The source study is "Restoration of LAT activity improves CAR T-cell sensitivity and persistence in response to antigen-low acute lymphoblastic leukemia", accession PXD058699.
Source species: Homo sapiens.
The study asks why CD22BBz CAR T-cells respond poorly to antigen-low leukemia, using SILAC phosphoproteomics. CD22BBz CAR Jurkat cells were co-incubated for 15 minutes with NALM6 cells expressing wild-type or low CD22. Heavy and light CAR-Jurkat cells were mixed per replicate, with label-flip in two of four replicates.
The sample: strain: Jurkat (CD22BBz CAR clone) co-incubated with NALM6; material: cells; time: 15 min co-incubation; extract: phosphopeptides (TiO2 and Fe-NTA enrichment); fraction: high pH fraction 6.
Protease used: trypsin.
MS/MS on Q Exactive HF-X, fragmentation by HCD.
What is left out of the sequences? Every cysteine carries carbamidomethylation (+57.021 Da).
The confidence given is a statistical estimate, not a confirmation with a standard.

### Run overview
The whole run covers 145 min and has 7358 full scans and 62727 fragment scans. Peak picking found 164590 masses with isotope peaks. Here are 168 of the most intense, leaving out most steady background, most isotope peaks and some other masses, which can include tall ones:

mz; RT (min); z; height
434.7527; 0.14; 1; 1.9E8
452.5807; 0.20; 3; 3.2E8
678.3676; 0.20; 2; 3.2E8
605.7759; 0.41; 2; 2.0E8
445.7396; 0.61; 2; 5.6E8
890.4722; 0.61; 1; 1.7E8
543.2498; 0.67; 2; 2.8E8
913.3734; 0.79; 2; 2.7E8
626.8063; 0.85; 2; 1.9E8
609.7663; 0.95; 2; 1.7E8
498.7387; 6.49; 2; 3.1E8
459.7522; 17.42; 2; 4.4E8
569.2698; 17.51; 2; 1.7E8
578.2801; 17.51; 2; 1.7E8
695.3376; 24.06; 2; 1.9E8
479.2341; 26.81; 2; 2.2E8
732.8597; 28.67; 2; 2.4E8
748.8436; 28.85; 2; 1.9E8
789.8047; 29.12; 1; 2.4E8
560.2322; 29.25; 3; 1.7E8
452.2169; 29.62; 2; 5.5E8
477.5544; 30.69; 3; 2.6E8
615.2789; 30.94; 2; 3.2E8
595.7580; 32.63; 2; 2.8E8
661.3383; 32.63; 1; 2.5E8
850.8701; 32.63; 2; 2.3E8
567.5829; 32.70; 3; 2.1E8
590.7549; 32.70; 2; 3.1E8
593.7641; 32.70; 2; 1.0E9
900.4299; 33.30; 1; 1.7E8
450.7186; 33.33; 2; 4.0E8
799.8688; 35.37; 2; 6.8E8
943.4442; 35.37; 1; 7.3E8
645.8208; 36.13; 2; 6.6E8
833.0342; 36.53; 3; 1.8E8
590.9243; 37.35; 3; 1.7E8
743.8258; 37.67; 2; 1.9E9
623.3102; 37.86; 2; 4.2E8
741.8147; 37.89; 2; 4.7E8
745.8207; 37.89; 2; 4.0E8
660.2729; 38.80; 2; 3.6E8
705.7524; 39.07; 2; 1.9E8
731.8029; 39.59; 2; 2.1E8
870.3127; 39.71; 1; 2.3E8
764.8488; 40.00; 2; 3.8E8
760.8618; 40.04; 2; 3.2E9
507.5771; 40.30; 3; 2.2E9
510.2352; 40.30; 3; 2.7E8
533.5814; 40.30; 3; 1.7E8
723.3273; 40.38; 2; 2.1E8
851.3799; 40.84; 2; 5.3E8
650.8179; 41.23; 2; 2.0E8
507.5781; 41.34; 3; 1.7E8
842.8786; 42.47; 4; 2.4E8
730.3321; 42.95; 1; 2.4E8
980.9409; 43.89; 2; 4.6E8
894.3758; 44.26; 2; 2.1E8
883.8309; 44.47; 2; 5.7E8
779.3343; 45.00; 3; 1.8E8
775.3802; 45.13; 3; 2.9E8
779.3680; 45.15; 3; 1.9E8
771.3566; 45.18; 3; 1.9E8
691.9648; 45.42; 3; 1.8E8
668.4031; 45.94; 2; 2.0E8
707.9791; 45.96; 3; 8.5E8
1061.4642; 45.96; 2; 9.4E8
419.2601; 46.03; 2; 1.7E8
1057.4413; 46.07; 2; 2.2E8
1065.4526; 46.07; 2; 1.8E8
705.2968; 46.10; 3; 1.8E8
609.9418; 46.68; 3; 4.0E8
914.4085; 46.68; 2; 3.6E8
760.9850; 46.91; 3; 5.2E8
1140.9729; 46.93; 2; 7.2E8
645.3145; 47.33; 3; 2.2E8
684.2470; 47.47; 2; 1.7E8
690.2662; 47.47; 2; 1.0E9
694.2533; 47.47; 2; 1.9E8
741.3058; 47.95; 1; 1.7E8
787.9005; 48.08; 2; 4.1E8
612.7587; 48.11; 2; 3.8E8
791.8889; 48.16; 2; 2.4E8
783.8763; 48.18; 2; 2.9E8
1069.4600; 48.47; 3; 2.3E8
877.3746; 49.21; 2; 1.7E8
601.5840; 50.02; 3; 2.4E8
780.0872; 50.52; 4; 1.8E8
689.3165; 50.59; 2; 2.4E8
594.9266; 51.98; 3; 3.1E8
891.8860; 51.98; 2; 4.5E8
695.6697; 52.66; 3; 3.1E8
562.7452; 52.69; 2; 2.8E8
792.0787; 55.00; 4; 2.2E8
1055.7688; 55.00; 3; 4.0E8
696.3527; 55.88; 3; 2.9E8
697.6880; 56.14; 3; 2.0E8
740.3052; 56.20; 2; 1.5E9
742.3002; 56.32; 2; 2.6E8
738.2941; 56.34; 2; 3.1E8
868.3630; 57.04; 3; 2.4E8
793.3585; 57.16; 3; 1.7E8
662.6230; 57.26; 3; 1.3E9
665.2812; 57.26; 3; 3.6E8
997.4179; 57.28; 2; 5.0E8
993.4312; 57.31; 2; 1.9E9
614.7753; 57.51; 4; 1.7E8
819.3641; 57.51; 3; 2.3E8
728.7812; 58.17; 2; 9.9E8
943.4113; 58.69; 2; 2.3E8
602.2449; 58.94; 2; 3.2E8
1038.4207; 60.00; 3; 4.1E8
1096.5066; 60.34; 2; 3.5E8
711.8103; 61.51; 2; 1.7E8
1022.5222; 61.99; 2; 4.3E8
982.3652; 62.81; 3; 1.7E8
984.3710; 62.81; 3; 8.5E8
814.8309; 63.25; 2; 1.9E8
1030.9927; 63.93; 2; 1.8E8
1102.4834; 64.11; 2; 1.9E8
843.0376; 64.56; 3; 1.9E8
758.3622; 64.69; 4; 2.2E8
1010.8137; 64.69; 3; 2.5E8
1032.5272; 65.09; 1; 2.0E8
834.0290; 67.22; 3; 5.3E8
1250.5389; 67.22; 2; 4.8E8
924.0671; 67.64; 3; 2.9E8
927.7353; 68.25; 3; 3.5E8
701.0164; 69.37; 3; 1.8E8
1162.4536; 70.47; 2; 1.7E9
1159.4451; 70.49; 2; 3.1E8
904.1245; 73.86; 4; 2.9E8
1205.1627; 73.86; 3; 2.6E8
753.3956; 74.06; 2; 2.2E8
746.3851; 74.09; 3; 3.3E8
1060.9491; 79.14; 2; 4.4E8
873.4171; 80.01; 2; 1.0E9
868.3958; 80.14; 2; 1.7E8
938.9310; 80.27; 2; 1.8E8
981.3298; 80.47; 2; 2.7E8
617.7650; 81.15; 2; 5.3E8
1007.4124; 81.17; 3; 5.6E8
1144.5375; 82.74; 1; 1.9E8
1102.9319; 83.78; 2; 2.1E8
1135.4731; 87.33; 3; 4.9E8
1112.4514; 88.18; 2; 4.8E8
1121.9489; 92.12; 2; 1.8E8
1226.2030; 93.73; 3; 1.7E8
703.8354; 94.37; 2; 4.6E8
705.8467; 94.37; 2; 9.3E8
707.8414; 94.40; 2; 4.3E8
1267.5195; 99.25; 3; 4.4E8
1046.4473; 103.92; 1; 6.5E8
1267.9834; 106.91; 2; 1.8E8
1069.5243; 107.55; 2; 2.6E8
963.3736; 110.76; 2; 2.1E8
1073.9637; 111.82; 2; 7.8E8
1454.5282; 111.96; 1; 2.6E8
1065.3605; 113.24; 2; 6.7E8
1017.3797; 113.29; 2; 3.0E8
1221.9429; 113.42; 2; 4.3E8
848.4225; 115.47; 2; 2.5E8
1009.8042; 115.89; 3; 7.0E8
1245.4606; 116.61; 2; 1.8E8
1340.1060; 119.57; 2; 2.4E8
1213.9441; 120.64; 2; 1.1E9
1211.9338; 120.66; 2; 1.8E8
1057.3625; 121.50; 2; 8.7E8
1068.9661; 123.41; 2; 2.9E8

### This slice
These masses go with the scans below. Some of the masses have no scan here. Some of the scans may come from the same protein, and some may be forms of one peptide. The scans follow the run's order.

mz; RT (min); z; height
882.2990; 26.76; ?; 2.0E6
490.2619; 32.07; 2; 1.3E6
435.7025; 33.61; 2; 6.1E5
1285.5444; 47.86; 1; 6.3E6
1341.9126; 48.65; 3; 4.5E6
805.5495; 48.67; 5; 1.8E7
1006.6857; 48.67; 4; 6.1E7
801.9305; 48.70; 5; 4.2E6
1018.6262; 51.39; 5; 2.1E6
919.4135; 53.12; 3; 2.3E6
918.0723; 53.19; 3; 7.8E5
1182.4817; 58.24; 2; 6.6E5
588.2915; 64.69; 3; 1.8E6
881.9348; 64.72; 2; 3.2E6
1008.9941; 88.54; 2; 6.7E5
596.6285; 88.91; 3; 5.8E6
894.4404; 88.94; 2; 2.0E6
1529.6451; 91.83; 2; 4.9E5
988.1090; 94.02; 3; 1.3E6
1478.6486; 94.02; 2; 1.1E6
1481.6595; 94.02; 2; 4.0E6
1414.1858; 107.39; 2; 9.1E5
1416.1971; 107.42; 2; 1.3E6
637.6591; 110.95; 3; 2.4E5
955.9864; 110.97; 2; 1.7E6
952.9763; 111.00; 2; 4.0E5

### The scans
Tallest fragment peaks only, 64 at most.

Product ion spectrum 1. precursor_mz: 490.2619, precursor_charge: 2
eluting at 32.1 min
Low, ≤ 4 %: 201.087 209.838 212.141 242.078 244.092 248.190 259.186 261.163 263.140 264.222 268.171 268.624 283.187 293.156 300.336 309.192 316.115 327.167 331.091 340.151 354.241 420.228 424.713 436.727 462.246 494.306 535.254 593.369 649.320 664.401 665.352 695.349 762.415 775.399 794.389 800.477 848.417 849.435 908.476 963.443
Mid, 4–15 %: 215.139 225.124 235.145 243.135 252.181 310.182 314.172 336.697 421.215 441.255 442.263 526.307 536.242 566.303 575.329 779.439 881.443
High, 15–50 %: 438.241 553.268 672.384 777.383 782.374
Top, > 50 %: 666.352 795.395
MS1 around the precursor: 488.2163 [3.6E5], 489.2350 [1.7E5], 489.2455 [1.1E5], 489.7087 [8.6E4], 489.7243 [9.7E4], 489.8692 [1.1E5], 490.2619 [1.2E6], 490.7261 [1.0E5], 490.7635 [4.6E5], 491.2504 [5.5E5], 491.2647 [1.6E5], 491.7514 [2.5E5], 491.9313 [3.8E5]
Proposed peptide: ALELDQER(+6)
Match probability: 99%
Runners-up: -
From: Radixin (RDX, P35241)
Identified fragments: 795.395 is y6; 666.352 is y5; 553.268 is y4; 438.241 is y3; 777.383 is y6-H2O; 215.139 is internal LE-CO; 243.135 is internal LE; 310.182 is y2; 314.172 is b3; 421.215 is y3-NH3; 536.242 is y4-NH3; 225.124 is internal LE-H2O; 268.624 is y4-NH3 2+; 908.476 is y7; 244.092 is internal DQ; 293.156 is y2-NH3; 535.254 is y4-H2O; 420.228 is y3-H2O; 649.320 is y5-NH3

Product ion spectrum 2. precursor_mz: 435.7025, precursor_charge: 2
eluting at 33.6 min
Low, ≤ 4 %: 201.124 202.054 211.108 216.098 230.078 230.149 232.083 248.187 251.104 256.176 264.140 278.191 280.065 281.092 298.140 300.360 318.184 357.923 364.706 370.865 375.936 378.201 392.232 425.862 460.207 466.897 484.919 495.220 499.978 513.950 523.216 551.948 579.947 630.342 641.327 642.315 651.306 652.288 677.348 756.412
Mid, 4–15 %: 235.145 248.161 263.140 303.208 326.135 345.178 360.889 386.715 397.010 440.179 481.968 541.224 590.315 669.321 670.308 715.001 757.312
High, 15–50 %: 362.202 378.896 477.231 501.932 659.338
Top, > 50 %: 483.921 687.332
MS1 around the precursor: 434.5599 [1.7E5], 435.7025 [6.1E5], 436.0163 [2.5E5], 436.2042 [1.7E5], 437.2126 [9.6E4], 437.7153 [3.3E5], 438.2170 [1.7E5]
Proposed peptide: LS(ph)LDNTK
Match probability: 90%
Runners-up: -
From: Reticulon-4 (RTN4, Q9NQC3)
Identified fragments: 659.338 is y6-H3PO4; 477.231 is y4; 362.202 is y3; 590.315 is y5; 248.161 is y2; 345.178 is y3-NH3; 386.715 is parent-H3PO4 2+; 757.312 is y6; 230.149 is y2-H2O; 460.207 is y4-NH3; 281.092 is b2

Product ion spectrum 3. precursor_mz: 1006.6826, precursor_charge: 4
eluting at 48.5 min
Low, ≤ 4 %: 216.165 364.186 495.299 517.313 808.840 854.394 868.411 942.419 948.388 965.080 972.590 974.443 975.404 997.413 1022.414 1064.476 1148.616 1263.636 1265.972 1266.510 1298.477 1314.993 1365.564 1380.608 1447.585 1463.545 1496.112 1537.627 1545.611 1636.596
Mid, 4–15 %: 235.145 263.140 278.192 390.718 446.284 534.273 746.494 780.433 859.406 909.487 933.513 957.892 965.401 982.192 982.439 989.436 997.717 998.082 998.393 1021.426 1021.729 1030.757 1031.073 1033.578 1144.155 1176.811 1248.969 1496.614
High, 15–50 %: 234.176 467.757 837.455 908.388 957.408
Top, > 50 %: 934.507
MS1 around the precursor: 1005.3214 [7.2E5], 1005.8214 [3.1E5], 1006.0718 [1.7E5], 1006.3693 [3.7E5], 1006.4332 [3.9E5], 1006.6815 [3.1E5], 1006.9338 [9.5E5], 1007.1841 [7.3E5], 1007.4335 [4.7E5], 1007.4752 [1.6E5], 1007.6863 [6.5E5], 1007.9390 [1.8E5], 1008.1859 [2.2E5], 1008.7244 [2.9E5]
Proposed peptide: YVTK(+4)PNS(ph)DDEDDGDEK(+4)EDDEEDK(+4)DDVPGPSTGGSLR(+6)
Match probability: 85%
Runners-up: anything else (prob. 15%)
From: Ubiquitin carboxyl-terminal hydrolase 11 (USP11, P51784)
Identified fragments: 934.507 is y10; 467.757 is y10 2+; 234.176 is internal TK(+4); 837.455 is y9; 982.439 is parent-H3PO4 4+ 13C; 780.433 is y8; 235.145 is a2; 982.192 is parent-H3PO4 4+; 997.717 is b25 3+; 263.140 is b2; 390.718 is y8 2+; 1496.614 is b26-H3PO4 2+; 1033.578 is y11; 1030.757 is b26 3+; 989.436 is b8; 1248.969 is b21-NH3 2+; 1176.811 is y32 3+; 1365.564 is b12-H3PO4; 364.186 is b3; 1263.636 is y13; 1148.616 is y12; 495.299 is y5; 1314.993 is b22 2+; 1463.545 is b12; 1064.476 is y20 2+; 216.165 is internal TK(+4)-H2O; 854.394 is y24 3+; 1545.611 is b26 2+; 1537.627 is b14-H3PO4

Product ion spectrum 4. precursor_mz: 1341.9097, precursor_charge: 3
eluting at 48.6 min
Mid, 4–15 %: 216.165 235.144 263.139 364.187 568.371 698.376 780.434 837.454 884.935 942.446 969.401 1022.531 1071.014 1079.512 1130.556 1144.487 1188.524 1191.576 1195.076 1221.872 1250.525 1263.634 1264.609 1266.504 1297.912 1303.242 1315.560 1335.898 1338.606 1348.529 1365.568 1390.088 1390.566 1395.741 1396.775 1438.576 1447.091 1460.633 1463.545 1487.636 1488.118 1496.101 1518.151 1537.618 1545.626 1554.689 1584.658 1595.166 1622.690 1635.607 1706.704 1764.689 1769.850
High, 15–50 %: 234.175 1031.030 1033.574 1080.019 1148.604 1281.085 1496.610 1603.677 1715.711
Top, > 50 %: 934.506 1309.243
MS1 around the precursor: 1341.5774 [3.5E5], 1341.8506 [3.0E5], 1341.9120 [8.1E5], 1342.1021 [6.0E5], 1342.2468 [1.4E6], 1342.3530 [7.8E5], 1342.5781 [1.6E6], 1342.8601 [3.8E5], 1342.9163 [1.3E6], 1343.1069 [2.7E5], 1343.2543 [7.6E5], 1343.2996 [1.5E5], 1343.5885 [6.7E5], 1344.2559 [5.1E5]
The same neutral mass as scan 3, at another charge and at about the same time. Shared peaks include that scan's b12, b26 2+, y8, y9, y10, y11, y12 and y13.
Proposed peptide: YVTK(+4)PNS(ph)DDEDDGDEK(+4)EDDEEDK(+4)DDVPGPSTGGSLR(+6)
Match probability: 98%
Runners-up: -
From: Ubiquitin carboxyl-terminal hydrolase 11 (USP11, P51784)
Identified fragments: 934.506 is y10; 1309.243 is parent-H3PO4 3+; 1033.574 is y11; 234.175 is internal TK(+4); 1715.711 is y32-H3PO4 2+; 1496.610 is b26-H3PO4 2+; 1281.085 is y24 2+; 1148.604 is y12; 1395.741 is y14; 1195.076 is y22 2+; 364.187 is b3; 1263.634 is y13; 1447.091 is b25-H3PO4 2+; 263.139 is b2; 235.144 is a2; 1338.606 is y25 2+; 1463.545 is b12; 1545.626 is b26 2+; 837.454 is y9; 1365.568 is b12-H3PO4; 1537.618 is b14-H3PO4; 780.434 is y8; 884.935 is y17 2+; 698.376 is y14 2+; 1518.151 is y28 2+; 1348.529 is b11; 1496.101 is b25 2+; 1764.689 is y32 2+; 942.446 is y18 2+; 216.165 is internal TK(+4)-H2O; 1130.556 is y21 2+; 1635.607 is b14; 1438.576 is b24 2+; 1460.633 is y27 2+; 1250.525 is b11-H3PO4; 1335.898 is parent-H2O 3+

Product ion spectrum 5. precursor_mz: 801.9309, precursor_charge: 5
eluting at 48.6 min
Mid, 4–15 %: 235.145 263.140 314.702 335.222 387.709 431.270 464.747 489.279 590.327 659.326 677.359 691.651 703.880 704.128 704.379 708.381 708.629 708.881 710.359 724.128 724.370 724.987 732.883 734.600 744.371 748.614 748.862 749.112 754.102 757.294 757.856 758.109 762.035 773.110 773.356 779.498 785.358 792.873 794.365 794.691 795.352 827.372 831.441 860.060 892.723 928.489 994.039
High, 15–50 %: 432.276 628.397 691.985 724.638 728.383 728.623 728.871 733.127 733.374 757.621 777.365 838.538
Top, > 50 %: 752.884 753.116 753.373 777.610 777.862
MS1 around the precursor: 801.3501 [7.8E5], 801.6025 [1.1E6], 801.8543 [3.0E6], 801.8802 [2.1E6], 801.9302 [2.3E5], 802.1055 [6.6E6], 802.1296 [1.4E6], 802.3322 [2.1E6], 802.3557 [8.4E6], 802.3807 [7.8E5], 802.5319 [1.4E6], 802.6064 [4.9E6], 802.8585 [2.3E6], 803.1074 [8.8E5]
Proposed peptide: YVTKPNS(ph)DDEDDGDEKEDDEEDKDDVPGPSTGGSLR
Match probability: 45%
Runners-up: YVT(ph)KPNSDDEDDGDEKEDDEEDKDDVPGPSTGGSLR (prob. 15%); anything else (prob. 40%)
Localization is not certain.
From: Ubiquitin carboxyl-terminal hydrolase 11 (USP11, P51784), if the peptide is right
Identified fragments for the first candidate: 489.279 is y5; 235.145 is a2; 590.327 is y6; 464.747 is y10 2+; 677.359 is y7; 928.489 is y10; 387.709 is y8 2+; 831.441 is y9; 263.140 is b2

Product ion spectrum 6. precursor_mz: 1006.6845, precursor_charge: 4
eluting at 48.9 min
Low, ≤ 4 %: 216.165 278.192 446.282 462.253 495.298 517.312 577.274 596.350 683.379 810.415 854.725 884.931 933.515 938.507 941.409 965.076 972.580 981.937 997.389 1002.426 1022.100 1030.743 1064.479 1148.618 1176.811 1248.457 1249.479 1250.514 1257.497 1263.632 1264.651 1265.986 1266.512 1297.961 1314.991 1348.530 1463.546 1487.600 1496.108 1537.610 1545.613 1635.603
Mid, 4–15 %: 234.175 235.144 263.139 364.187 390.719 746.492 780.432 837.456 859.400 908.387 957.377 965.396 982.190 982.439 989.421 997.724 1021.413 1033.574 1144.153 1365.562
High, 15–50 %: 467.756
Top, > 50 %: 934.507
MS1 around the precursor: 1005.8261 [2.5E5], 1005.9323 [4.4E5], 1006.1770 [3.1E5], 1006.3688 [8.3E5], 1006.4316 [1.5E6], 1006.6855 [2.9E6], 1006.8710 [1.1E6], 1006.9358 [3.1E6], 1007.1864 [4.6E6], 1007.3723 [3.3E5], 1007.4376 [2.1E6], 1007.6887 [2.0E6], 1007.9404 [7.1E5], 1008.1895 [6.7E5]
The same neutral mass as scan 4, at another charge and at about the same time. Recurring here: that scan's b14, b26 2+, y8, y9, y10, y11, y13 and y17 2+.
Proposed peptide: YVTK(+4)PNS(ph)DDEDDGDEK(+4)EDDEEDK(+4)DDVPGPSTGGSLR(+6)
Match probability: 95%
Runners-up: -
From: Ubiquitin carboxyl-terminal hydrolase 11 (USP11, P51784)
Identified fragments: 934.507 is y10; 467.756 is y10 2+; 837.456 is y9; 234.175 is internal TK(+4); 982.439 is parent-H3PO4 4+ 13C; 780.432 is y8; 235.144 is a2; 982.190 is parent-H3PO4 4+; 390.719 is y8 2+; 997.724 is b25 3+; 263.139 is b2; 1033.574 is y11; 364.187 is b3; 989.421 is b8; 1030.743 is b26 3+; 1263.632 is y13; 1537.610 is b14-H3PO4; 495.298 is y5; 1314.991 is b22 2+; 1176.811 is y32 3+; 1463.546 is b12; 683.379 is y7; 596.350 is y6; 1002.426 is parent-NH3 4+; 1635.603 is b14; 1545.613 is b26 2+; 1064.479 is y20 2+; 1348.530 is b11; 884.931 is y17 2+; 462.253 is internal K(+4)DDV; 216.165 is internal TK(+4)-H2O

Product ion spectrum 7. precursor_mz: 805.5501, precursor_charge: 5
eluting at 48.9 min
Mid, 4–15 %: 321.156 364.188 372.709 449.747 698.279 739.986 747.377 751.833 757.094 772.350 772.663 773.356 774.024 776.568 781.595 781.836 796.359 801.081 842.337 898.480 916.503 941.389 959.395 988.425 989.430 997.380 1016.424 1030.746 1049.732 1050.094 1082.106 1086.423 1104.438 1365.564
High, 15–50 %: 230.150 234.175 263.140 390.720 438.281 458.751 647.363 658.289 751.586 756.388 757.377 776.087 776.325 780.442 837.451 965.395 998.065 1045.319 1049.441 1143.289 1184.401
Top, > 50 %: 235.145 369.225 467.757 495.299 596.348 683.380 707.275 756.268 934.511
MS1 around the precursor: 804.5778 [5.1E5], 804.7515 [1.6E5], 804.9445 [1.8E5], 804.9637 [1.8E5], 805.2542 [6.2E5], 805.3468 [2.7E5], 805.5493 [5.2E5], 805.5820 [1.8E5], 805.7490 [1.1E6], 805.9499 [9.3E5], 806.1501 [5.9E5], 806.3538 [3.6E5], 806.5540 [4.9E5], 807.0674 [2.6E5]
The same neutral mass as scan 6, at another charge and at about the same time. Recurring here: scan 6's y5, y6, y7, y8, y8 2+, y9, y10 and y10 2+.
Proposed peptide: YVTK(+4)PNS(ph)DDEDDGDEK(+4)EDDEEDK(+4)DDVPGPSTGGSLR(+6)
Match probability: 80%
Runners-up: YVT(ph)K(+4)PNSDDEDDGDEK(+4)EDDEEDK(+4)DDVPGPSTGGSLR(+6) (prob. 5%)
Localization is not certain.
From: Ubiquitin carboxyl-terminal hydrolase 11 (USP11, P51784)
Identified fragments for the first candidate: 235.145 is a2; 495.299 is y5; 467.757 is y10 2+; 934.511 is y10; 596.348 is y6; 683.380 is y7; 837.451 is y9; 390.720 is y8 2+; 234.175 is internal TK(+4); 263.140 is b2; 438.281 is y4; 780.442 is y8; 458.751 is y10-H2O 2+; 1082.106 is b28 3+; 916.503 is y10-H2O; 747.377 is y15-NH3 2+; 989.430 is b8; 1030.746 is b26 3+; 364.188 is b3

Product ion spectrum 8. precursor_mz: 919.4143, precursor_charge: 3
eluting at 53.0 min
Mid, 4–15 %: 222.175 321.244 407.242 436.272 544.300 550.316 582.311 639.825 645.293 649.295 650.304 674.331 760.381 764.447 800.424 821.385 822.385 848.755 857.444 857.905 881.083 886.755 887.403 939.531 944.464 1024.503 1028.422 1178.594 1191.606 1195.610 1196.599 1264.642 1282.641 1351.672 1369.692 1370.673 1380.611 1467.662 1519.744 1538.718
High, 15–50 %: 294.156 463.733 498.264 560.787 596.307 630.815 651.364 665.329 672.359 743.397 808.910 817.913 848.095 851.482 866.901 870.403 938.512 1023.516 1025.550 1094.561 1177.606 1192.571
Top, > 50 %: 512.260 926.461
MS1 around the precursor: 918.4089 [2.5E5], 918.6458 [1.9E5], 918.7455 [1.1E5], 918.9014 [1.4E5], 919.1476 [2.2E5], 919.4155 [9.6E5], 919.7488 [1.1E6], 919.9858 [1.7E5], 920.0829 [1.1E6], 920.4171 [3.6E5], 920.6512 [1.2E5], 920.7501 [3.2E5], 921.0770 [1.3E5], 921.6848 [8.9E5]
Proposed peptide: GVHIHQAGGS(ph)PPASSTS(ph)SSSLTNDVAK(+4)
Match probability: 80%
Runners-up: GVHIHQAGGS(ph)PPASSTSS(ph)SSLTNDVAK(+4) (prob. 10%)
Localization is not certain.
From: Regulatory-associated protein of mTOR (RPTOR, Q8N122)
Identified fragments for the first candidate: 926.461 is b10-H3PO4; 512.260 is b11-H3PO4 2+; 596.307 is b13-H3PO4 2+; 463.733 is b10-H3PO4 2+; 866.901 is y17 2+; 938.512 is y9; 651.364 is y6; 294.156 is b3; 851.482 is y8; 1025.550 is y10; 743.397 is b7; 817.913 is y17-H3PO4 2+; 1094.561 is y11-H3PO4; 1023.516 is b11-H3PO4; 560.787 is b12-H3PO4 2+; 672.359 is b6; 544.300 is b5; 222.175 is y2; 1191.606 is b13-H3PO4; 764.447 is y7; 1467.662 is y14; 1195.610 is y12-H3PO4; 1369.692 is y14-H3PO4; 407.242 is b4; 645.293 is b13 2+; 550.316 is y5; 1282.641 is y13-H3PO4; 639.825 is b14-H3PO4 2+; 800.424 is b8; 1380.611 is y13; 857.444 is b9; 857.905 is y17-H2O 2+; 321.244 is y3; 886.755 is parent-H3PO4 3+; 436.272 is y4

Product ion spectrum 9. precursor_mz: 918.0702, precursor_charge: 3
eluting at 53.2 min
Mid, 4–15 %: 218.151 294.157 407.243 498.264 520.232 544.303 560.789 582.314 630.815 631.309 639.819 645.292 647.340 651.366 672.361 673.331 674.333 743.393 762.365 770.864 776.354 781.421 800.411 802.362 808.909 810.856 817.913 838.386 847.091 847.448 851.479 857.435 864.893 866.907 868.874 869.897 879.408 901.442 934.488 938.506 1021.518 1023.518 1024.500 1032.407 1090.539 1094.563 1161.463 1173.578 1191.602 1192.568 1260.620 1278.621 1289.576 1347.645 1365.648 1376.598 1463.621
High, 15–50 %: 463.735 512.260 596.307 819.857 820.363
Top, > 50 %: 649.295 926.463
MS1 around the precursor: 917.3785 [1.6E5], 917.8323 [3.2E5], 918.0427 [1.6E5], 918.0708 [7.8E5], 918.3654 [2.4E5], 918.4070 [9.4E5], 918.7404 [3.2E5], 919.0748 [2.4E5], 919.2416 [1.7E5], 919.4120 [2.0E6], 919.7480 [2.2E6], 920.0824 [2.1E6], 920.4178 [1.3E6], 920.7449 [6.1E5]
Proposed peptide: GVHIHQAGGS(ph)PPASS(ph)TSSSSLTNDVAK
Match probability: 80%
Runners-up: GVHIHQAGGS(ph)PPASSTS(ph)SSSLTNDVAK (prob. 10%); GVHIHQAGGS(ph)PPAS(ph)STSSSSLTNDVAK (prob. 5%)
Localization is not certain.
From: Regulatory-associated protein of mTOR (RPTOR, Q8N122)
Identified fragments for the first candidate: 926.463 is b10-H3PO4; 512.260 is b11-H3PO4 2+; 596.307 is b13-H3PO4 2+; 463.735 is b10-H3PO4 2+; 743.393 is b7; 1191.602 is b13-H3PO4; 1023.518 is b11-H3PO4; 672.361 is b6; 847.448 is y8; 294.157 is b3; 1192.568 is y12-NH3; 1021.518 is y10; 647.340 is y6; 864.893 is y17 2+; 645.292 is b13 2+; 639.819 is b14-H3PO4 2+; 934.488 is y9; 800.411 is b8; 1032.407 is y21-NH3 2+; 407.243 is b4; 1278.621 is b14-H3PO4; 857.435 is b9; 1289.576 is b13; 544.303 is b5; 1090.539 is y11-H2O; 1365.648 is y14-H3PO4; 560.789 is b12-H3PO4 2+; 1463.621 is y14; 1376.598 is b14; 218.151 is y2

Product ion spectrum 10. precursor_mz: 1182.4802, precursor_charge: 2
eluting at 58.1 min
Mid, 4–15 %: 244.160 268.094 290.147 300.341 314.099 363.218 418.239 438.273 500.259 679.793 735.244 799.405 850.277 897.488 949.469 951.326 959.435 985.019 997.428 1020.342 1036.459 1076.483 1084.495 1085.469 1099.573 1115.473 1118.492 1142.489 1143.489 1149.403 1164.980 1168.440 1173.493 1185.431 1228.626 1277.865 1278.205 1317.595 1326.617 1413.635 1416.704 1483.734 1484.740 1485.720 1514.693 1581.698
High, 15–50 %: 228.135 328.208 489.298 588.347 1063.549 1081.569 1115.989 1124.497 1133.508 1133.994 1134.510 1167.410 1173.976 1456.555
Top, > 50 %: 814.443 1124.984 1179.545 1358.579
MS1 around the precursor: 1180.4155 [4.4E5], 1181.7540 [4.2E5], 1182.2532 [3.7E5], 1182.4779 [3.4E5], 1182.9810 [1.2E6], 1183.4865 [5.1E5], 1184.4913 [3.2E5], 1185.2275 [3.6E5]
Proposed peptide: DSESSNDDTSFPST(ph)PEGIKDR
Match probability: 90%
Runners-up: DSESSNDDTSFPS(ph)TPEGIKDR (prob. 5%)
Localization is not certain.
From: Reticulon-4 (RTN4, Q9NQC3)
Identified fragments for the first candidate: 814.443 is y7; 1124.984 is y20 2+; 1179.545 is y10; 1081.569 is y10-H3PO4; 1133.508 is parent-H3PO4 2+; 588.347 is y5; 1173.976 is parent-NH3 2+; 1167.410 is b11-H2O; 418.239 is y3; 1326.617 is y11; 897.488 is y8-H3PO4; 1413.635 is y12; 1173.493 is parent-H2O 2+; 1514.693 is y13; 1020.342 is b10-H2O; 1228.626 is y11-H3PO4; 1185.431 is b11; 951.326 is b9; 735.244 is b7; 1416.704 is y13-H3PO4; 290.147 is y2; 314.099 is b3-H2O; 850.277 is b8

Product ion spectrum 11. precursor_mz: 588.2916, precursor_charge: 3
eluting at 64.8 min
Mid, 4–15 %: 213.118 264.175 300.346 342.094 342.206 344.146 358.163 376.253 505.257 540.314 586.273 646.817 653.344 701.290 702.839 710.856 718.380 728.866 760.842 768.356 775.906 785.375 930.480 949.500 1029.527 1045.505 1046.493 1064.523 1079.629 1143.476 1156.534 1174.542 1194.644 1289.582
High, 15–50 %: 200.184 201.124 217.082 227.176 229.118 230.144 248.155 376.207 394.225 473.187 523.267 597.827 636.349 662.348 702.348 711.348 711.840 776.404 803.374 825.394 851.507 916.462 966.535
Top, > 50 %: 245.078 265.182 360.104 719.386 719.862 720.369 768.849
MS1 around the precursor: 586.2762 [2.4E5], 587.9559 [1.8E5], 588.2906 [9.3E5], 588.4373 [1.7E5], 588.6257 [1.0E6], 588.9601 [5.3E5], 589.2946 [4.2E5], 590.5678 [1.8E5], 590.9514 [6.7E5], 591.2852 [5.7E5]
Proposed peptide: LLDEDLDK(+4)T(ph)LEENK(+4)
Match probability: 99%
Runners-up: -
From: Kinesin-like protein KIF20B (KIF20B, Q96Q89)
Identified fragments: 719.386 is y6-H3PO4; 720.369 is y12-H3PO4 2+ 13C; 360.104 is internal DED; 719.862 is y12-H3PO4 2+; 265.182 is y2; 245.078 is internal DE; 768.849 is y12 2+; 227.176 is b2; 776.404 is y13-H3PO4 2+; 248.155 is y2-NH3; 217.082 is internal DE-CO; 636.349 is y5; 523.267 is y4; 473.187 is internal LDED; 201.124 is internal LD-CO; 825.394 is y13 2+; 394.225 is y3; 851.507 is y7-H3PO4; 966.535 is y8-H3PO4; 229.118 is internal LD; 662.348 is y11-H3PO4 2+; 597.827 is y10-H3PO4 2+; 1064.523 is y8; 342.206 is b3; 505.257 is y4-H2O; 646.817 is y10 2+; 1194.644 is y10-H3PO4; 1079.629 is y9-H3PO4; 540.314 is y9-H3PO4 2+; 344.146 is internal DLD; 358.163 is internal LDE; 586.273 is b5; 1046.493 is y8-H2O; 342.094 is internal DED-H2O

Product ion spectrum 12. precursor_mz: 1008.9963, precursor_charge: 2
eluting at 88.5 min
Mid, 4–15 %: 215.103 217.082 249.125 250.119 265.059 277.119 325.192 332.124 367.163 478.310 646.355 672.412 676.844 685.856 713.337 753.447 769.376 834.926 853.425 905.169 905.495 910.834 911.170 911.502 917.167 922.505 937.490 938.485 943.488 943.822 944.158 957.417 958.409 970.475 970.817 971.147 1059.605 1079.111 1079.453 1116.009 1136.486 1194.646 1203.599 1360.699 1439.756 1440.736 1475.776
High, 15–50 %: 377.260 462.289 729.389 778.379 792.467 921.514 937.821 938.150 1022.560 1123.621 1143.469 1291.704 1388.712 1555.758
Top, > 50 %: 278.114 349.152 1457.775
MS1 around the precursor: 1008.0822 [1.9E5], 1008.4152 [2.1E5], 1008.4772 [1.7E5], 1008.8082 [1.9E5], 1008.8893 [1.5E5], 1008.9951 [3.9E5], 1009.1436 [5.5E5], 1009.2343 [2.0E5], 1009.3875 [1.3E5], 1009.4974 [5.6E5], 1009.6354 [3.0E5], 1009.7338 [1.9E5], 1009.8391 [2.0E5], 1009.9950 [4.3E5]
Proposed peptide: NYALPS(ph)PATTEGGSLTPVR(+6)
Match probability: 99%
Runners-up: -
From: Regulatory-associated protein of mTOR (RPTOR, Q8N122)
Identified fragments: 1457.775 is y15-H3PO4; 349.152 is b3; 278.114 is b2; 1291.704 is y13; 778.379 is y15 2+; 729.389 is y15-H3PO4 2+; 792.467 is y8; 1022.560 is y10; 1555.758 is y15; 377.260 is y3; 1123.621 is y11; 921.514 is y9; 250.119 is a2; 646.355 is y13 2+; 265.059 is internal PS(ph); 478.310 is y4; 1079.453 is b10-NH3; 769.376 is y15-H2O 2+; 834.926 is y16 2+; 332.124 is b3-NH3; 1194.646 is y12

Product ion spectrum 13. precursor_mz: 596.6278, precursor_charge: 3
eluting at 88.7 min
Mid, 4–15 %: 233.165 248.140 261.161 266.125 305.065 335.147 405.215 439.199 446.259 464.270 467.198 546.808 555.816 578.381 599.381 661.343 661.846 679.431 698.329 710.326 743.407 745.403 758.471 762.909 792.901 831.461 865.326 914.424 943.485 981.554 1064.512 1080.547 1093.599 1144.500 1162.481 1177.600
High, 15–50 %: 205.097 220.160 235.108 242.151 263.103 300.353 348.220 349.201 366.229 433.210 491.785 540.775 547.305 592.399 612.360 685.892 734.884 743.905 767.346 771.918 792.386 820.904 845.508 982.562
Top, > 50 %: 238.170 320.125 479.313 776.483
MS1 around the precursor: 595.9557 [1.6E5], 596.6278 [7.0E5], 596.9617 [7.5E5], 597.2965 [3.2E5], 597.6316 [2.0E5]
Proposed peptide: FGDFLQHS(ph)PSILQSK(+4)
Match probability: 99%
Runners-up: -
From: Kinesin-like protein KIF20B (KIF20B, Q96Q89)
Identified fragments: 320.125 is b3; 776.483 is y7; 238.170 is y2; 479.313 is y4; 205.097 is b2; 771.918 is y14-H3PO4 2+; 982.562 is y9-H3PO4; 366.229 is y3; 491.785 is y9-H3PO4 2+; 820.904 is y14 2+; 235.108 is internal DF-CO; 349.201 is y3-NH3; 242.151 is internal LQ; 348.220 is y3-H2O; 685.892 is y12-H3PO4 2+; 845.508 is y8-H3PO4; 263.103 is internal DF; 540.775 is y9 2+; 767.346 is b13-NH3 2+; 734.884 is y12 2+; 220.160 is y2-H2O; 433.210 is internal GDFL; 792.386 is y13 2+; 592.399 is y5; 612.360 is y11-H3PO4 2+; 743.905 is y13-H3PO4 2+ 13C; 743.407 is y13-H3PO4 2+; 1080.547 is y9; 439.199 is a4; 758.471 is y7-H2O; 233.165 is internal FL-CO; 679.431 is y6; 661.846 is y11 2+ 13C; 943.485 is y8; 914.424 is b8-H3PO4; 261.161 is internal FL; 305.065 is internal HS(ph); 467.198 is b4; 555.816 is y10-H3PO4 2+; 661.343 is y11 2+; 266.125 is internal QH

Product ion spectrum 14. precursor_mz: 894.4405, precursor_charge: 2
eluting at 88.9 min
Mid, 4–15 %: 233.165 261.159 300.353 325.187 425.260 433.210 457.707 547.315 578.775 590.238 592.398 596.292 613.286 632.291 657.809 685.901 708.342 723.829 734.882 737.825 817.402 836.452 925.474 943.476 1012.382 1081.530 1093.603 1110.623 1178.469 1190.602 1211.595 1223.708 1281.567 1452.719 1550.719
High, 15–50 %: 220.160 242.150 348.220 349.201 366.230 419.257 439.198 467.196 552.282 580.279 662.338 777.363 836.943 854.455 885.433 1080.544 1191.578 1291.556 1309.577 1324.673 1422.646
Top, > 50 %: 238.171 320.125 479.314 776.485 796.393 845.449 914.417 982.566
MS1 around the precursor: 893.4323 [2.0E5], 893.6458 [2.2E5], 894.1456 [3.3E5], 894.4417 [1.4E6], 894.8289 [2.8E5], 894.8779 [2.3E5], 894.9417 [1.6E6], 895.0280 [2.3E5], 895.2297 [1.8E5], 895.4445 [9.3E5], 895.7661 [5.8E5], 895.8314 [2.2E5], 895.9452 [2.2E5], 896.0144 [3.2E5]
Same neutral mass as scan 13, at another charge and at about the same time. The peaks in common include that scan's y2, y3, y4, y5, y7, y8, y9 and y12 2+.
Proposed peptide: FGDFLQHS(ph)PSILQSK(+4)
Match probability: 99%
Runners-up: -
From: Kinesin-like protein KIF20B (KIF20B, Q96Q89)
Identified fragments: 845.449 is parent-H3PO4 2+; 238.171 is y2; 776.485 is y7; 479.314 is y4; 982.566 is y9-H3PO4; 320.125 is b3; 914.417 is b8-H3PO4; 366.230 is y3; 439.198 is a4; 349.201 is y3-NH3; 348.220 is y3-H2O; 1291.556 is b11-H2O; 1080.544 is y9; 1422.646 is b12; 1191.578 is y10-NH3; 1324.673 is b12-H3PO4; 580.279 is b5; 242.150 is internal LQ; 552.282 is a5; 467.196 is b4; 1309.577 is b11; 220.160 is y2-H2O; 885.433 is parent-H2O 2+; 1178.469 is b10-H2O; 734.882 is y12 2+; 457.707 is b8-H3PO4 2+; 1452.719 is b13-H3PO4; 943.476 is y8; 1211.595 is b11-H3PO4; 233.165 is internal FL-CO; 685.901 is y12-H3PO4 2+; 592.398 is y5; 596.292 is y10-NH3 2+; 1550.719 is b13; 261.159 is internal FL; 433.210 is internal GDFL; 1223.708 is y11-H3PO4; 1281.567 is a11; 1012.382 is b8; 590.238 is b10-NH3 2+; 708.342 is b6; 1190.602 is y10-H2O; 925.474 is y8-H2O; 1110.623 is y10-H3PO4

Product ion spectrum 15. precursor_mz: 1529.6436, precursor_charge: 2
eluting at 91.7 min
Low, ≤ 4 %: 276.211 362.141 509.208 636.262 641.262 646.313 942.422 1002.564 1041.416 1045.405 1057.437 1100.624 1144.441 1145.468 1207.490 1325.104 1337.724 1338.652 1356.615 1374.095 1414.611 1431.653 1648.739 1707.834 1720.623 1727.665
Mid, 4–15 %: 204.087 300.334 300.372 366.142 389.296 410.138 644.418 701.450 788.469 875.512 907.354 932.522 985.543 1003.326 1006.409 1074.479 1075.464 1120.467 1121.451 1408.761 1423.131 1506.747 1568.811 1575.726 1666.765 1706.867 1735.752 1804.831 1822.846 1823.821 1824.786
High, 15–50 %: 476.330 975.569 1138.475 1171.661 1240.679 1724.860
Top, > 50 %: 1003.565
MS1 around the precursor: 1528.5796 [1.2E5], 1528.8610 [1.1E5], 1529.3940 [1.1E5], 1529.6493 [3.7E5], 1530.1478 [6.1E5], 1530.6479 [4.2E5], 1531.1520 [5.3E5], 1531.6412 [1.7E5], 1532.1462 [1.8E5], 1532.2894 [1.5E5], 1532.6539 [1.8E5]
Proposed peptide: R(+6)LLSPAGSSGAPAS(ph)PACSS(ph)PPSSEFM(ox)DVN
Match probability: 95%
Runners-up: R(+6)LLSPAGSSGAPAS(ph)PACS(ph)SPPSSEFM(ox)DVN (prob. 5%)
Localization is not certain.
From: Ubiquitin carboxyl-terminal hydrolase 11 (USP11, P51784)
Identified fragments for the first candidate: 1003.565 is b11; 1138.475 is y10; 1240.679 is b14-H3PO4; 975.569 is a11; 476.330 is b4; 1171.661 is b13; 1822.846 is b19-H3PO4; 875.512 is b9; 644.418 is b6; 1568.811 is b17-H3PO4; 1121.451 is y10-NH3; 389.296 is b3; 1506.747 is b16; 1074.479 is y10-CH4SO; 788.469 is b8; 1666.765 is b17; 932.522 is b10; 1408.761 is b16-H3PO4; 701.450 is b7; 1120.467 is y10-H2O; 410.138 is internal FM(ox)D; 985.543 is b11-H2O; 1720.623 is y15; 1648.739 is b17-H2O; 641.262 is y5; 276.211 is b2; 362.141 is internal M(ox)DV; 1414.611 is b28-H3PO4 2+; 1100.624 is b12; 1337.724 is b15-H3PO4; 1338.652 is b14; 1041.416 is y9; 1207.490 is y11-H3PO4; 509.208 is internal FM(ox)DV

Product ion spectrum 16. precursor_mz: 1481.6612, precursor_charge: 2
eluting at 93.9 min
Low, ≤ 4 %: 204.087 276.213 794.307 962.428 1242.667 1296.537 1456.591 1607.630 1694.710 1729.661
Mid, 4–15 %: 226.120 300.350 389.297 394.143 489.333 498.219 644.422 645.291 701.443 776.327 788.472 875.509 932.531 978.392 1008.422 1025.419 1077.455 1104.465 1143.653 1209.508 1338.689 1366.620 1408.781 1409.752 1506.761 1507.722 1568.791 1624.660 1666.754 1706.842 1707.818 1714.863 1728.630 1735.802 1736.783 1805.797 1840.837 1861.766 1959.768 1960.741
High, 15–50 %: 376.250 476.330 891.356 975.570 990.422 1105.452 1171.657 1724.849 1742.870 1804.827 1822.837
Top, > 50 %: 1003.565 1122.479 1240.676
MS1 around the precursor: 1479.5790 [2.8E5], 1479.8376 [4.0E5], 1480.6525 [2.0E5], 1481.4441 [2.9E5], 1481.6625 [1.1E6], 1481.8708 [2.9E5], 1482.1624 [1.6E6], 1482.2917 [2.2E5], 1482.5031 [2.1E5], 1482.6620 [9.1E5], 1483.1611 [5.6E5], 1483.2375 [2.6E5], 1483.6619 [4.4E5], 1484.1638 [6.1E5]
Relative to scan 15, this peptide measures about 95.96 Da lighter. Recurring here: that scan's b7, b8, b9, b10, b11, b13, b16 and b17. Shifted by that mass: that scan's y15 to 1624.660.
Proposed peptide: R(+6)LLSPAGSSGAPAS(ph)PACSSPPSSEFMDVN
Match probability: 99%
Runners-up: -
From: Ubiquitin carboxyl-terminal hydrolase 11 (USP11, P51784)
Identified fragments: 1003.565 is b11; 1122.479 is y10; 1240.676 is b14-H3PO4; 1742.870 is b19-H3PO4; 1822.837 is b19-H2O; 975.570 is a11; 1105.452 is y10-NH3; 476.330 is b4; 1171.657 is b13; 389.297 is b3; 875.509 is b9; 788.472 is b8; 644.422 is b6; 932.531 is b10; 645.291 is internal PPSSEF; 1840.837 is b19; 1209.508 is y11; 1408.781 is b16-H3PO4; 1506.761 is b16; 498.219 is internal PPSSE; 226.120 is internal PAG; 1624.660 is y15; 1104.465 is y10-H2O; 701.443 is b7; 1735.802 is b18-H2O; 1568.791 is b17-H3PO4; 1025.419 is y9; 1666.754 is b17; 1959.768 is y18; 1143.653 is a13; 1861.766 is y18-H3PO4; 394.143 is internal FMD; 1736.783 is b18-NH3; 1366.620 is b28-H3PO4 2+; 276.213 is b2; 1296.537 is y12; 1456.591 is y13; 1607.630 is y15-NH3

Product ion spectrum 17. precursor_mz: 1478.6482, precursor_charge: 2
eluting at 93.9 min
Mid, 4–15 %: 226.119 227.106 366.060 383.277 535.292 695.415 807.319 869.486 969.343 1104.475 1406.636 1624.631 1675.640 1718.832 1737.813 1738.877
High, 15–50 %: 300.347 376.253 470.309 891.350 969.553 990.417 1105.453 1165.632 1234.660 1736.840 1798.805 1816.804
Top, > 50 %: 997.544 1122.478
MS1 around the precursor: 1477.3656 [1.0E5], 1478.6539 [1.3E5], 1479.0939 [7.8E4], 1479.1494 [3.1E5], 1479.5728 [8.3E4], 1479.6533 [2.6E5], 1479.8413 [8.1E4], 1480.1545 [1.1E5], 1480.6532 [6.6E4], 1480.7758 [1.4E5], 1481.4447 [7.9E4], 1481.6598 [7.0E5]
Compared with scan 16, this peptide measures about 6.03 Da lighter. Shared peaks include scan 16's y10. Moved by the same mass: scan 16's b3 to 383.277, b4 to 470.309, b7 to 695.415, b9 to 869.486, b11 to 997.544.
Proposed peptide: RLLSPAGSSGAPAS(ph)PACSSPPSSEFMDVN
Match probability: 85%
Runners-up: anything else (prob. 15%)
From: Ubiquitin carboxyl-terminal hydrolase 11 (USP11, P51784)
Identified fragments: 1122.478 is y10; 997.544 is b11; 1234.660 is b14-H3PO4; 1816.804 is b19-H2O; 969.553 is a11; 1736.840 is b19-H3PO4; 1165.632 is b13; 470.309 is b4; 1105.453 is y10-NH3; 226.119 is internal PAG; 1104.475 is y10-H2O; 695.415 is b7; 383.277 is b3; 869.486 is b9

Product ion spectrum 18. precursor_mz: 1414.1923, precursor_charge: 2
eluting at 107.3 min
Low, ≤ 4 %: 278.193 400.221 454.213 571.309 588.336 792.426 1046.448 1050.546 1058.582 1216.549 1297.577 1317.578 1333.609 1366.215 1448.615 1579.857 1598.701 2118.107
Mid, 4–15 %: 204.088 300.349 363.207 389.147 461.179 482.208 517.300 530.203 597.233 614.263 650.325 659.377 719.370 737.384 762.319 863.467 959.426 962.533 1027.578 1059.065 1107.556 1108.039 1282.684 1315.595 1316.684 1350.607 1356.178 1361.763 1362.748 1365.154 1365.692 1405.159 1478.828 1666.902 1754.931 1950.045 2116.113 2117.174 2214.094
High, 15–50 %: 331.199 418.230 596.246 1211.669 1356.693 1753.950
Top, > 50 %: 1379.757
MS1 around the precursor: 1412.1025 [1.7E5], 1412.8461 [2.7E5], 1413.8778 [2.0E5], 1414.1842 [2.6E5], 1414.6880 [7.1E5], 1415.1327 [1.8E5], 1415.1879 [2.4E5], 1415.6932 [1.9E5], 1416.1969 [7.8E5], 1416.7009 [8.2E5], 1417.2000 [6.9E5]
Proposed peptide: QPSWDPS(ph)PVSSTVPAPSPLSAAAVSPSK
Match probability: 90%
Runners-up: -
From: Reticulon-4 (RTN4, Q9NQC3)
Identified fragments: 1379.757 is y15; 1211.669 is y13; 596.246 is b5-H2O; 418.230 is y4; 1753.950 is y19; 331.199 is y3; 597.233 is b5-NH3; 461.179 is internal PS(ph)PV; 1478.828 is y16; 1666.902 is y18; 1107.556 is y23 2+; 2214.094 is y23; 659.377 is y7; 1027.578 is y11; 2116.113 is y23-H3PO4; 1950.045 is y21; 1362.748 is y15-NH3; 1405.159 is parent-H2O 2+; 482.208 is b4-NH3; 517.300 is y5; 389.147 is internal SWD; 1361.763 is y15-H2O; 614.263 is b5; 1282.684 is y14; 588.336 is y6; 571.309 is y6-NH3; 1448.615 is b13; 1579.857 is y17; 1598.701 is b15-H2O; 1058.582 is y23-H3PO4 2+; 400.221 is y4-H2O

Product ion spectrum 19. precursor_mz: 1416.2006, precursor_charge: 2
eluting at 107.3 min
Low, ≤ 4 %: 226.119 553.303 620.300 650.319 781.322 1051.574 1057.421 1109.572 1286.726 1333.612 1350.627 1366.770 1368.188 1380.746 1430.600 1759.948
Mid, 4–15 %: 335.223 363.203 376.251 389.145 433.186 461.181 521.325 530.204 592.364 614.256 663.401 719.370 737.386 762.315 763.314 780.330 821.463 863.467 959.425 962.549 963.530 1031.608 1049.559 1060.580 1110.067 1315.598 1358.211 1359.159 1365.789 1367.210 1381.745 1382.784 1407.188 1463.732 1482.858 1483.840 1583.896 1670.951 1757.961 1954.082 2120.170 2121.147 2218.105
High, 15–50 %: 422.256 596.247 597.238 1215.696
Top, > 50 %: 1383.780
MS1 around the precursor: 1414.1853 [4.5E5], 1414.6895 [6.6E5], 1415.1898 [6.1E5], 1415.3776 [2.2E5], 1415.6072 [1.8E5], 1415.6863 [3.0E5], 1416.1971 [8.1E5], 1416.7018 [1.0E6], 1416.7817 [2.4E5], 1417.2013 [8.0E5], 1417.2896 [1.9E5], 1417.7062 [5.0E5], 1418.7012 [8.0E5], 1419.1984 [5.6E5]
Against scan 18, the neutral mass is about 4.02 Da heavier. Shared peaks include scan 18's b5. Moved by the same mass: scan 18's y3 to 335.223, y4 to 422.256, y5 to 521.325, y6 to 592.364, y7 to 663.401.
Proposed peptide: QPSWDPS(ph)PVSSTVPAPSPLSAAAVSPSK(+4)
Match probability: 99%
Runners-up: -
From: Reticulon-4 (RTN4, Q9NQC3)
Identified fragments: 1383.780 is y15; 1215.696 is y13; 596.247 is b5-H2O; 422.256 is y4; 597.238 is b5-NH3; 335.223 is y3; 461.181 is internal PS(ph)PV; 1757.961 is y19; 1482.858 is y16; 1031.608 is y11; 1670.951 is y18; 2120.170 is y23-H3PO4; 1407.188 is parent-H2O 2+; 1954.082 is y21; 614.256 is b5; 592.364 is y6; 663.401 is y7; 1583.896 is y17; 389.145 is internal SWD; 1110.067 is y23 2+ 13C; 1060.580 is y23-H3PO4 2+; 821.463 is y9; 521.325 is y5; 780.330 is b7-H3PO4; 1367.210 is parent-H3PO4 2+; 1109.572 is y23 2+; 226.119 is b2; 1350.627 is b13-H3PO4; 1430.600 is b13-H2O; 1366.770 is y15-NH3; 1286.726 is y14

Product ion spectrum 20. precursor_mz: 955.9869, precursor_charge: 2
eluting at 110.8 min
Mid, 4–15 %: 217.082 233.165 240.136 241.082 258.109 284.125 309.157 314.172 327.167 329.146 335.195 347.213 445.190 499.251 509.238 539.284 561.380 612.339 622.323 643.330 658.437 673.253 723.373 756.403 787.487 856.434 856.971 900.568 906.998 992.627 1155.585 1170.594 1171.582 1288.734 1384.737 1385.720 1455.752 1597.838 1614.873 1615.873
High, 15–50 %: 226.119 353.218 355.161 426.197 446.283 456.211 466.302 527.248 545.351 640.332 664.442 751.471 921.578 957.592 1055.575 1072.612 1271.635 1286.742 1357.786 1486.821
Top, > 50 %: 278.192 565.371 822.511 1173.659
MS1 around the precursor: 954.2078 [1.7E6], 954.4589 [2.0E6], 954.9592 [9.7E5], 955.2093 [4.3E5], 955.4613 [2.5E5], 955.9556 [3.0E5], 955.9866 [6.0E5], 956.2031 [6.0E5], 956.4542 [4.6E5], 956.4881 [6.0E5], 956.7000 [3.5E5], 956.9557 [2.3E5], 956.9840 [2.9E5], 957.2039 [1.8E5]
Proposed peptide: TPQEAITDGLEIVVS(ph)PR(+6)
Match probability: 99%
Runners-up: -
From: E3 ubiquitin-protein ligase RING2 (RNF2, Q99496)
Identified fragments: 1173.659 is y11-H3PO4; 278.192 is y2; 527.248 is b5; 1286.742 is y12-H3PO4; 957.592 is y9-H3PO4; 1357.786 is y13-H3PO4; 456.211 is b4; 1072.612 is y10-H3PO4; 1271.635 is y11; 1486.821 is y14-H3PO4; 226.119 is internal PQ; 355.161 is internal PQE; 640.332 is b6; 545.351 is y5-H3PO4; 446.283 is y4-H3PO4; 426.197 is internal PQEA; 1055.575 is y9; 1455.752 is y13; 906.998 is parent-H3PO4 2+; 643.330 is y5; 445.190 is y3; 509.238 is b5-H2O; 217.082 is internal TD; 1384.737 is y12; 787.487 is y7-H3PO4; 612.339 is a6; 1170.594 is y10; 622.323 is b6-H2O; 327.167 is b3; 658.437 is y6-H3PO4; 329.146 is internal QEA; 539.284 is internal PQEAI; 499.251 is a5; 314.172 is internal EAI; 258.109 is internal QE; 309.157 is b3-H2O; 756.403 is y6; 347.213 is y3-H3PO4; 1615.873 is y15-H3PO4 13C; 900.568 is y8-H3PO4; 723.373 is b7-H2O; 1614.873 is y15-H3PO4

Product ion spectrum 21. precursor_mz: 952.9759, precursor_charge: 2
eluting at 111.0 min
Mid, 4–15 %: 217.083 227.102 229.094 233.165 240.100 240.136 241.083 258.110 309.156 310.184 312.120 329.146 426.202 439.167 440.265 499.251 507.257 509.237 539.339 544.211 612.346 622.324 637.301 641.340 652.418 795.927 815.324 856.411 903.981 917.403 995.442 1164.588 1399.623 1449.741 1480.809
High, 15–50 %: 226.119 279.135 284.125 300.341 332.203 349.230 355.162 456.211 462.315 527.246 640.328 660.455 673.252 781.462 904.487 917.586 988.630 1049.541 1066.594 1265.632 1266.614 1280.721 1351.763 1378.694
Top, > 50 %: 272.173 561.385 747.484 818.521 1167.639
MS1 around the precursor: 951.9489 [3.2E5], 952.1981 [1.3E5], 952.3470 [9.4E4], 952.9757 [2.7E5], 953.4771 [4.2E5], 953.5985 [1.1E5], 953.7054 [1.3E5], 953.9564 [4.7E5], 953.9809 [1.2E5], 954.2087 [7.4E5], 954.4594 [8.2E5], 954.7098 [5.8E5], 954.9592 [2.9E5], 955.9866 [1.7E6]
Against scan 20, this peptide measures about 6.02 Da lighter. Recurring here: scan 20's b4, b5 and b6. Moved by the same mass: that scan's y2 to 272.173, y3 to 439.167, y5 to 637.301, y9 to 1049.541, y10 to 1164.588.
Proposed peptide: TPQEAITDGLEIVVS(ph)PR
Match probability: 99%
Runners-up: -
From: E3 ubiquitin-protein ligase RING2 (RNF2, Q99496)
Identified fragments: 1167.639 is y11-H3PO4; 272.173 is y2; 527.246 is b5; 1280.721 is y12-H3PO4; 1351.763 is y13-H3PO4; 456.211 is b4; 1265.632 is y11; 1066.594 is y10-H3PO4; 226.119 is internal PQ; 355.162 is internal PQE; 640.328 is b6; 1049.541 is y9; 781.462 is y7-H3PO4; 1378.694 is y12; 904.487 is parent-H3PO4 2+ 13C; 217.083 is internal TD; 426.202 is internal PQEA; 509.237 is b5-H2O; 1480.809 is y14-H3PO4; 440.265 is y4-H3PO4; 903.981 is parent-H3PO4 2+; 258.110 is internal QE; 1164.588 is y10; 329.146 is internal QEA; 652.418 is y6-H3PO4; 499.251 is a5; 439.167 is y3; 856.411 is b8; 1449.741 is y13; 309.156 is b3-H2O; 637.301 is y5; 539.339 is y5-H3PO4; 240.100 is internal QE-H2O; 622.324 is b6-H2O

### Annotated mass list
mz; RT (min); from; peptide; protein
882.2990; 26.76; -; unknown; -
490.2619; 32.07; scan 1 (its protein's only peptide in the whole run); ALELDQER(+6); RDX (rests on one peptide)
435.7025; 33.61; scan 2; LS(ph)LDNTK; RTN4
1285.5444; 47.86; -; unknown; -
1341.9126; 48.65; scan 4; YVTK(+4)PNS(ph)DDEDDGDEK(+4)EDDEEDK(+4)DDVPGPSTGGSLR(+6); USP11
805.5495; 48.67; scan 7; YVTK(+4)PNS(ph)DDEDDGDEK(+4)EDDEEDK(+4)DDVPGPSTGGSLR(+6) (site uncertain); USP11
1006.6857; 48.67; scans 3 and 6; YVTK(+4)PNS(ph)DDEDDGDEK(+4)EDDEEDK(+4)DDVPGPSTGGSLR(+6); USP11
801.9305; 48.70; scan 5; YVTKPNS(ph)DDEDDGDEKEDDEEDKDDVPGPSTGGSLR (only a guess); USP11, if the peptide is right
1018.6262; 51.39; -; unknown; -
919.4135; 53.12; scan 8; GVHIHQAGGS(ph)PPASSTS(ph)SSSLTNDVAK(+4) (site uncertain); RPTOR
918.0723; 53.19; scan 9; GVHIHQAGGS(ph)PPASS(ph)TSSSSLTNDVAK (site uncertain); RPTOR
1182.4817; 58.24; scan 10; DSESSNDDTSFPST(ph)PEGIKDR (site uncertain); RTN4
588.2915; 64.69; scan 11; LLDEDLDK(+4)T(ph)LEENK(+4); KIF20B
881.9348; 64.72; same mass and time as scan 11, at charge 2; LLDEDLDK(+4)T(ph)LEENK(+4); KIF20B
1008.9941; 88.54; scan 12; NYALPS(ph)PATTEGGSLTPVR(+6); RPTOR
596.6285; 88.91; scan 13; FGDFLQHS(ph)PSILQSK(+4); KIF20B
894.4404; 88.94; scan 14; FGDFLQHS(ph)PSILQSK(+4); KIF20B
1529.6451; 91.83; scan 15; R(+6)LLSPAGSSGAPAS(ph)PACSS(ph)PPSSEFM(ox)DVN (site uncertain); USP11
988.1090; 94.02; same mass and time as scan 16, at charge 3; R(+6)LLSPAGSSGAPAS(ph)PACSSPPSSEFMDVN; USP11
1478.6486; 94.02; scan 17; RLLSPAGSSGAPAS(ph)PACSSPPSSEFMDVN; USP11
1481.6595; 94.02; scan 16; R(+6)LLSPAGSSGAPAS(ph)PACSSPPSSEFMDVN; USP11
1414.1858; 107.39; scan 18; QPSWDPS(ph)PVSSTVPAPSPLSAAAVSPSK; RTN4
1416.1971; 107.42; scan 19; QPSWDPS(ph)PVSSTVPAPSPLSAAAVSPSK(+4); RTN4
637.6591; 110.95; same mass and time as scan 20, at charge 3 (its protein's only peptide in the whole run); TPQEAITDGLEIVVS(ph)PR(+6); RNF2 (rests on one peptide)
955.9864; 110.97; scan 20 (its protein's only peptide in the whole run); TPQEAITDGLEIVVS(ph)PR(+6); RNF2 (rests on one peptide)
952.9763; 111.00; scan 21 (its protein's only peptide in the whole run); TPQEAITDGLEIVVS(ph)PR; RNF2 (rests on one peptide)

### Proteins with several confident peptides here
- Scans 2, 10, 18 and 19: 3 peptides of Reticulon-4 (RTN4, Q9NQC3). These scans cover residues 105-132, 437-457 and 805-811 of its 1192 residues.
- Scans 3, 4, 6, 7, 15, 16 and 17: 2 peptides of Ubiquitin carboxyl-terminal hydrolase 11 (USP11, P51784). These scans cover residues 642-677 and 935-963 of its 963 residues. Scan 5 may belong here too.
- Scans 8, 9 and 12: 2 peptides of Regulatory-associated protein of mTOR (RPTOR, Q8N122). These scans cover residues 691-709 and 868-894 of its 1335 residues.
- Scans 11, 13 and 14: 2 peptides of Kinesin-like protein KIF20B (KIF20B, Q96Q89). These scans cover residues 552-565 and 1733-1747 of its 1820 residues.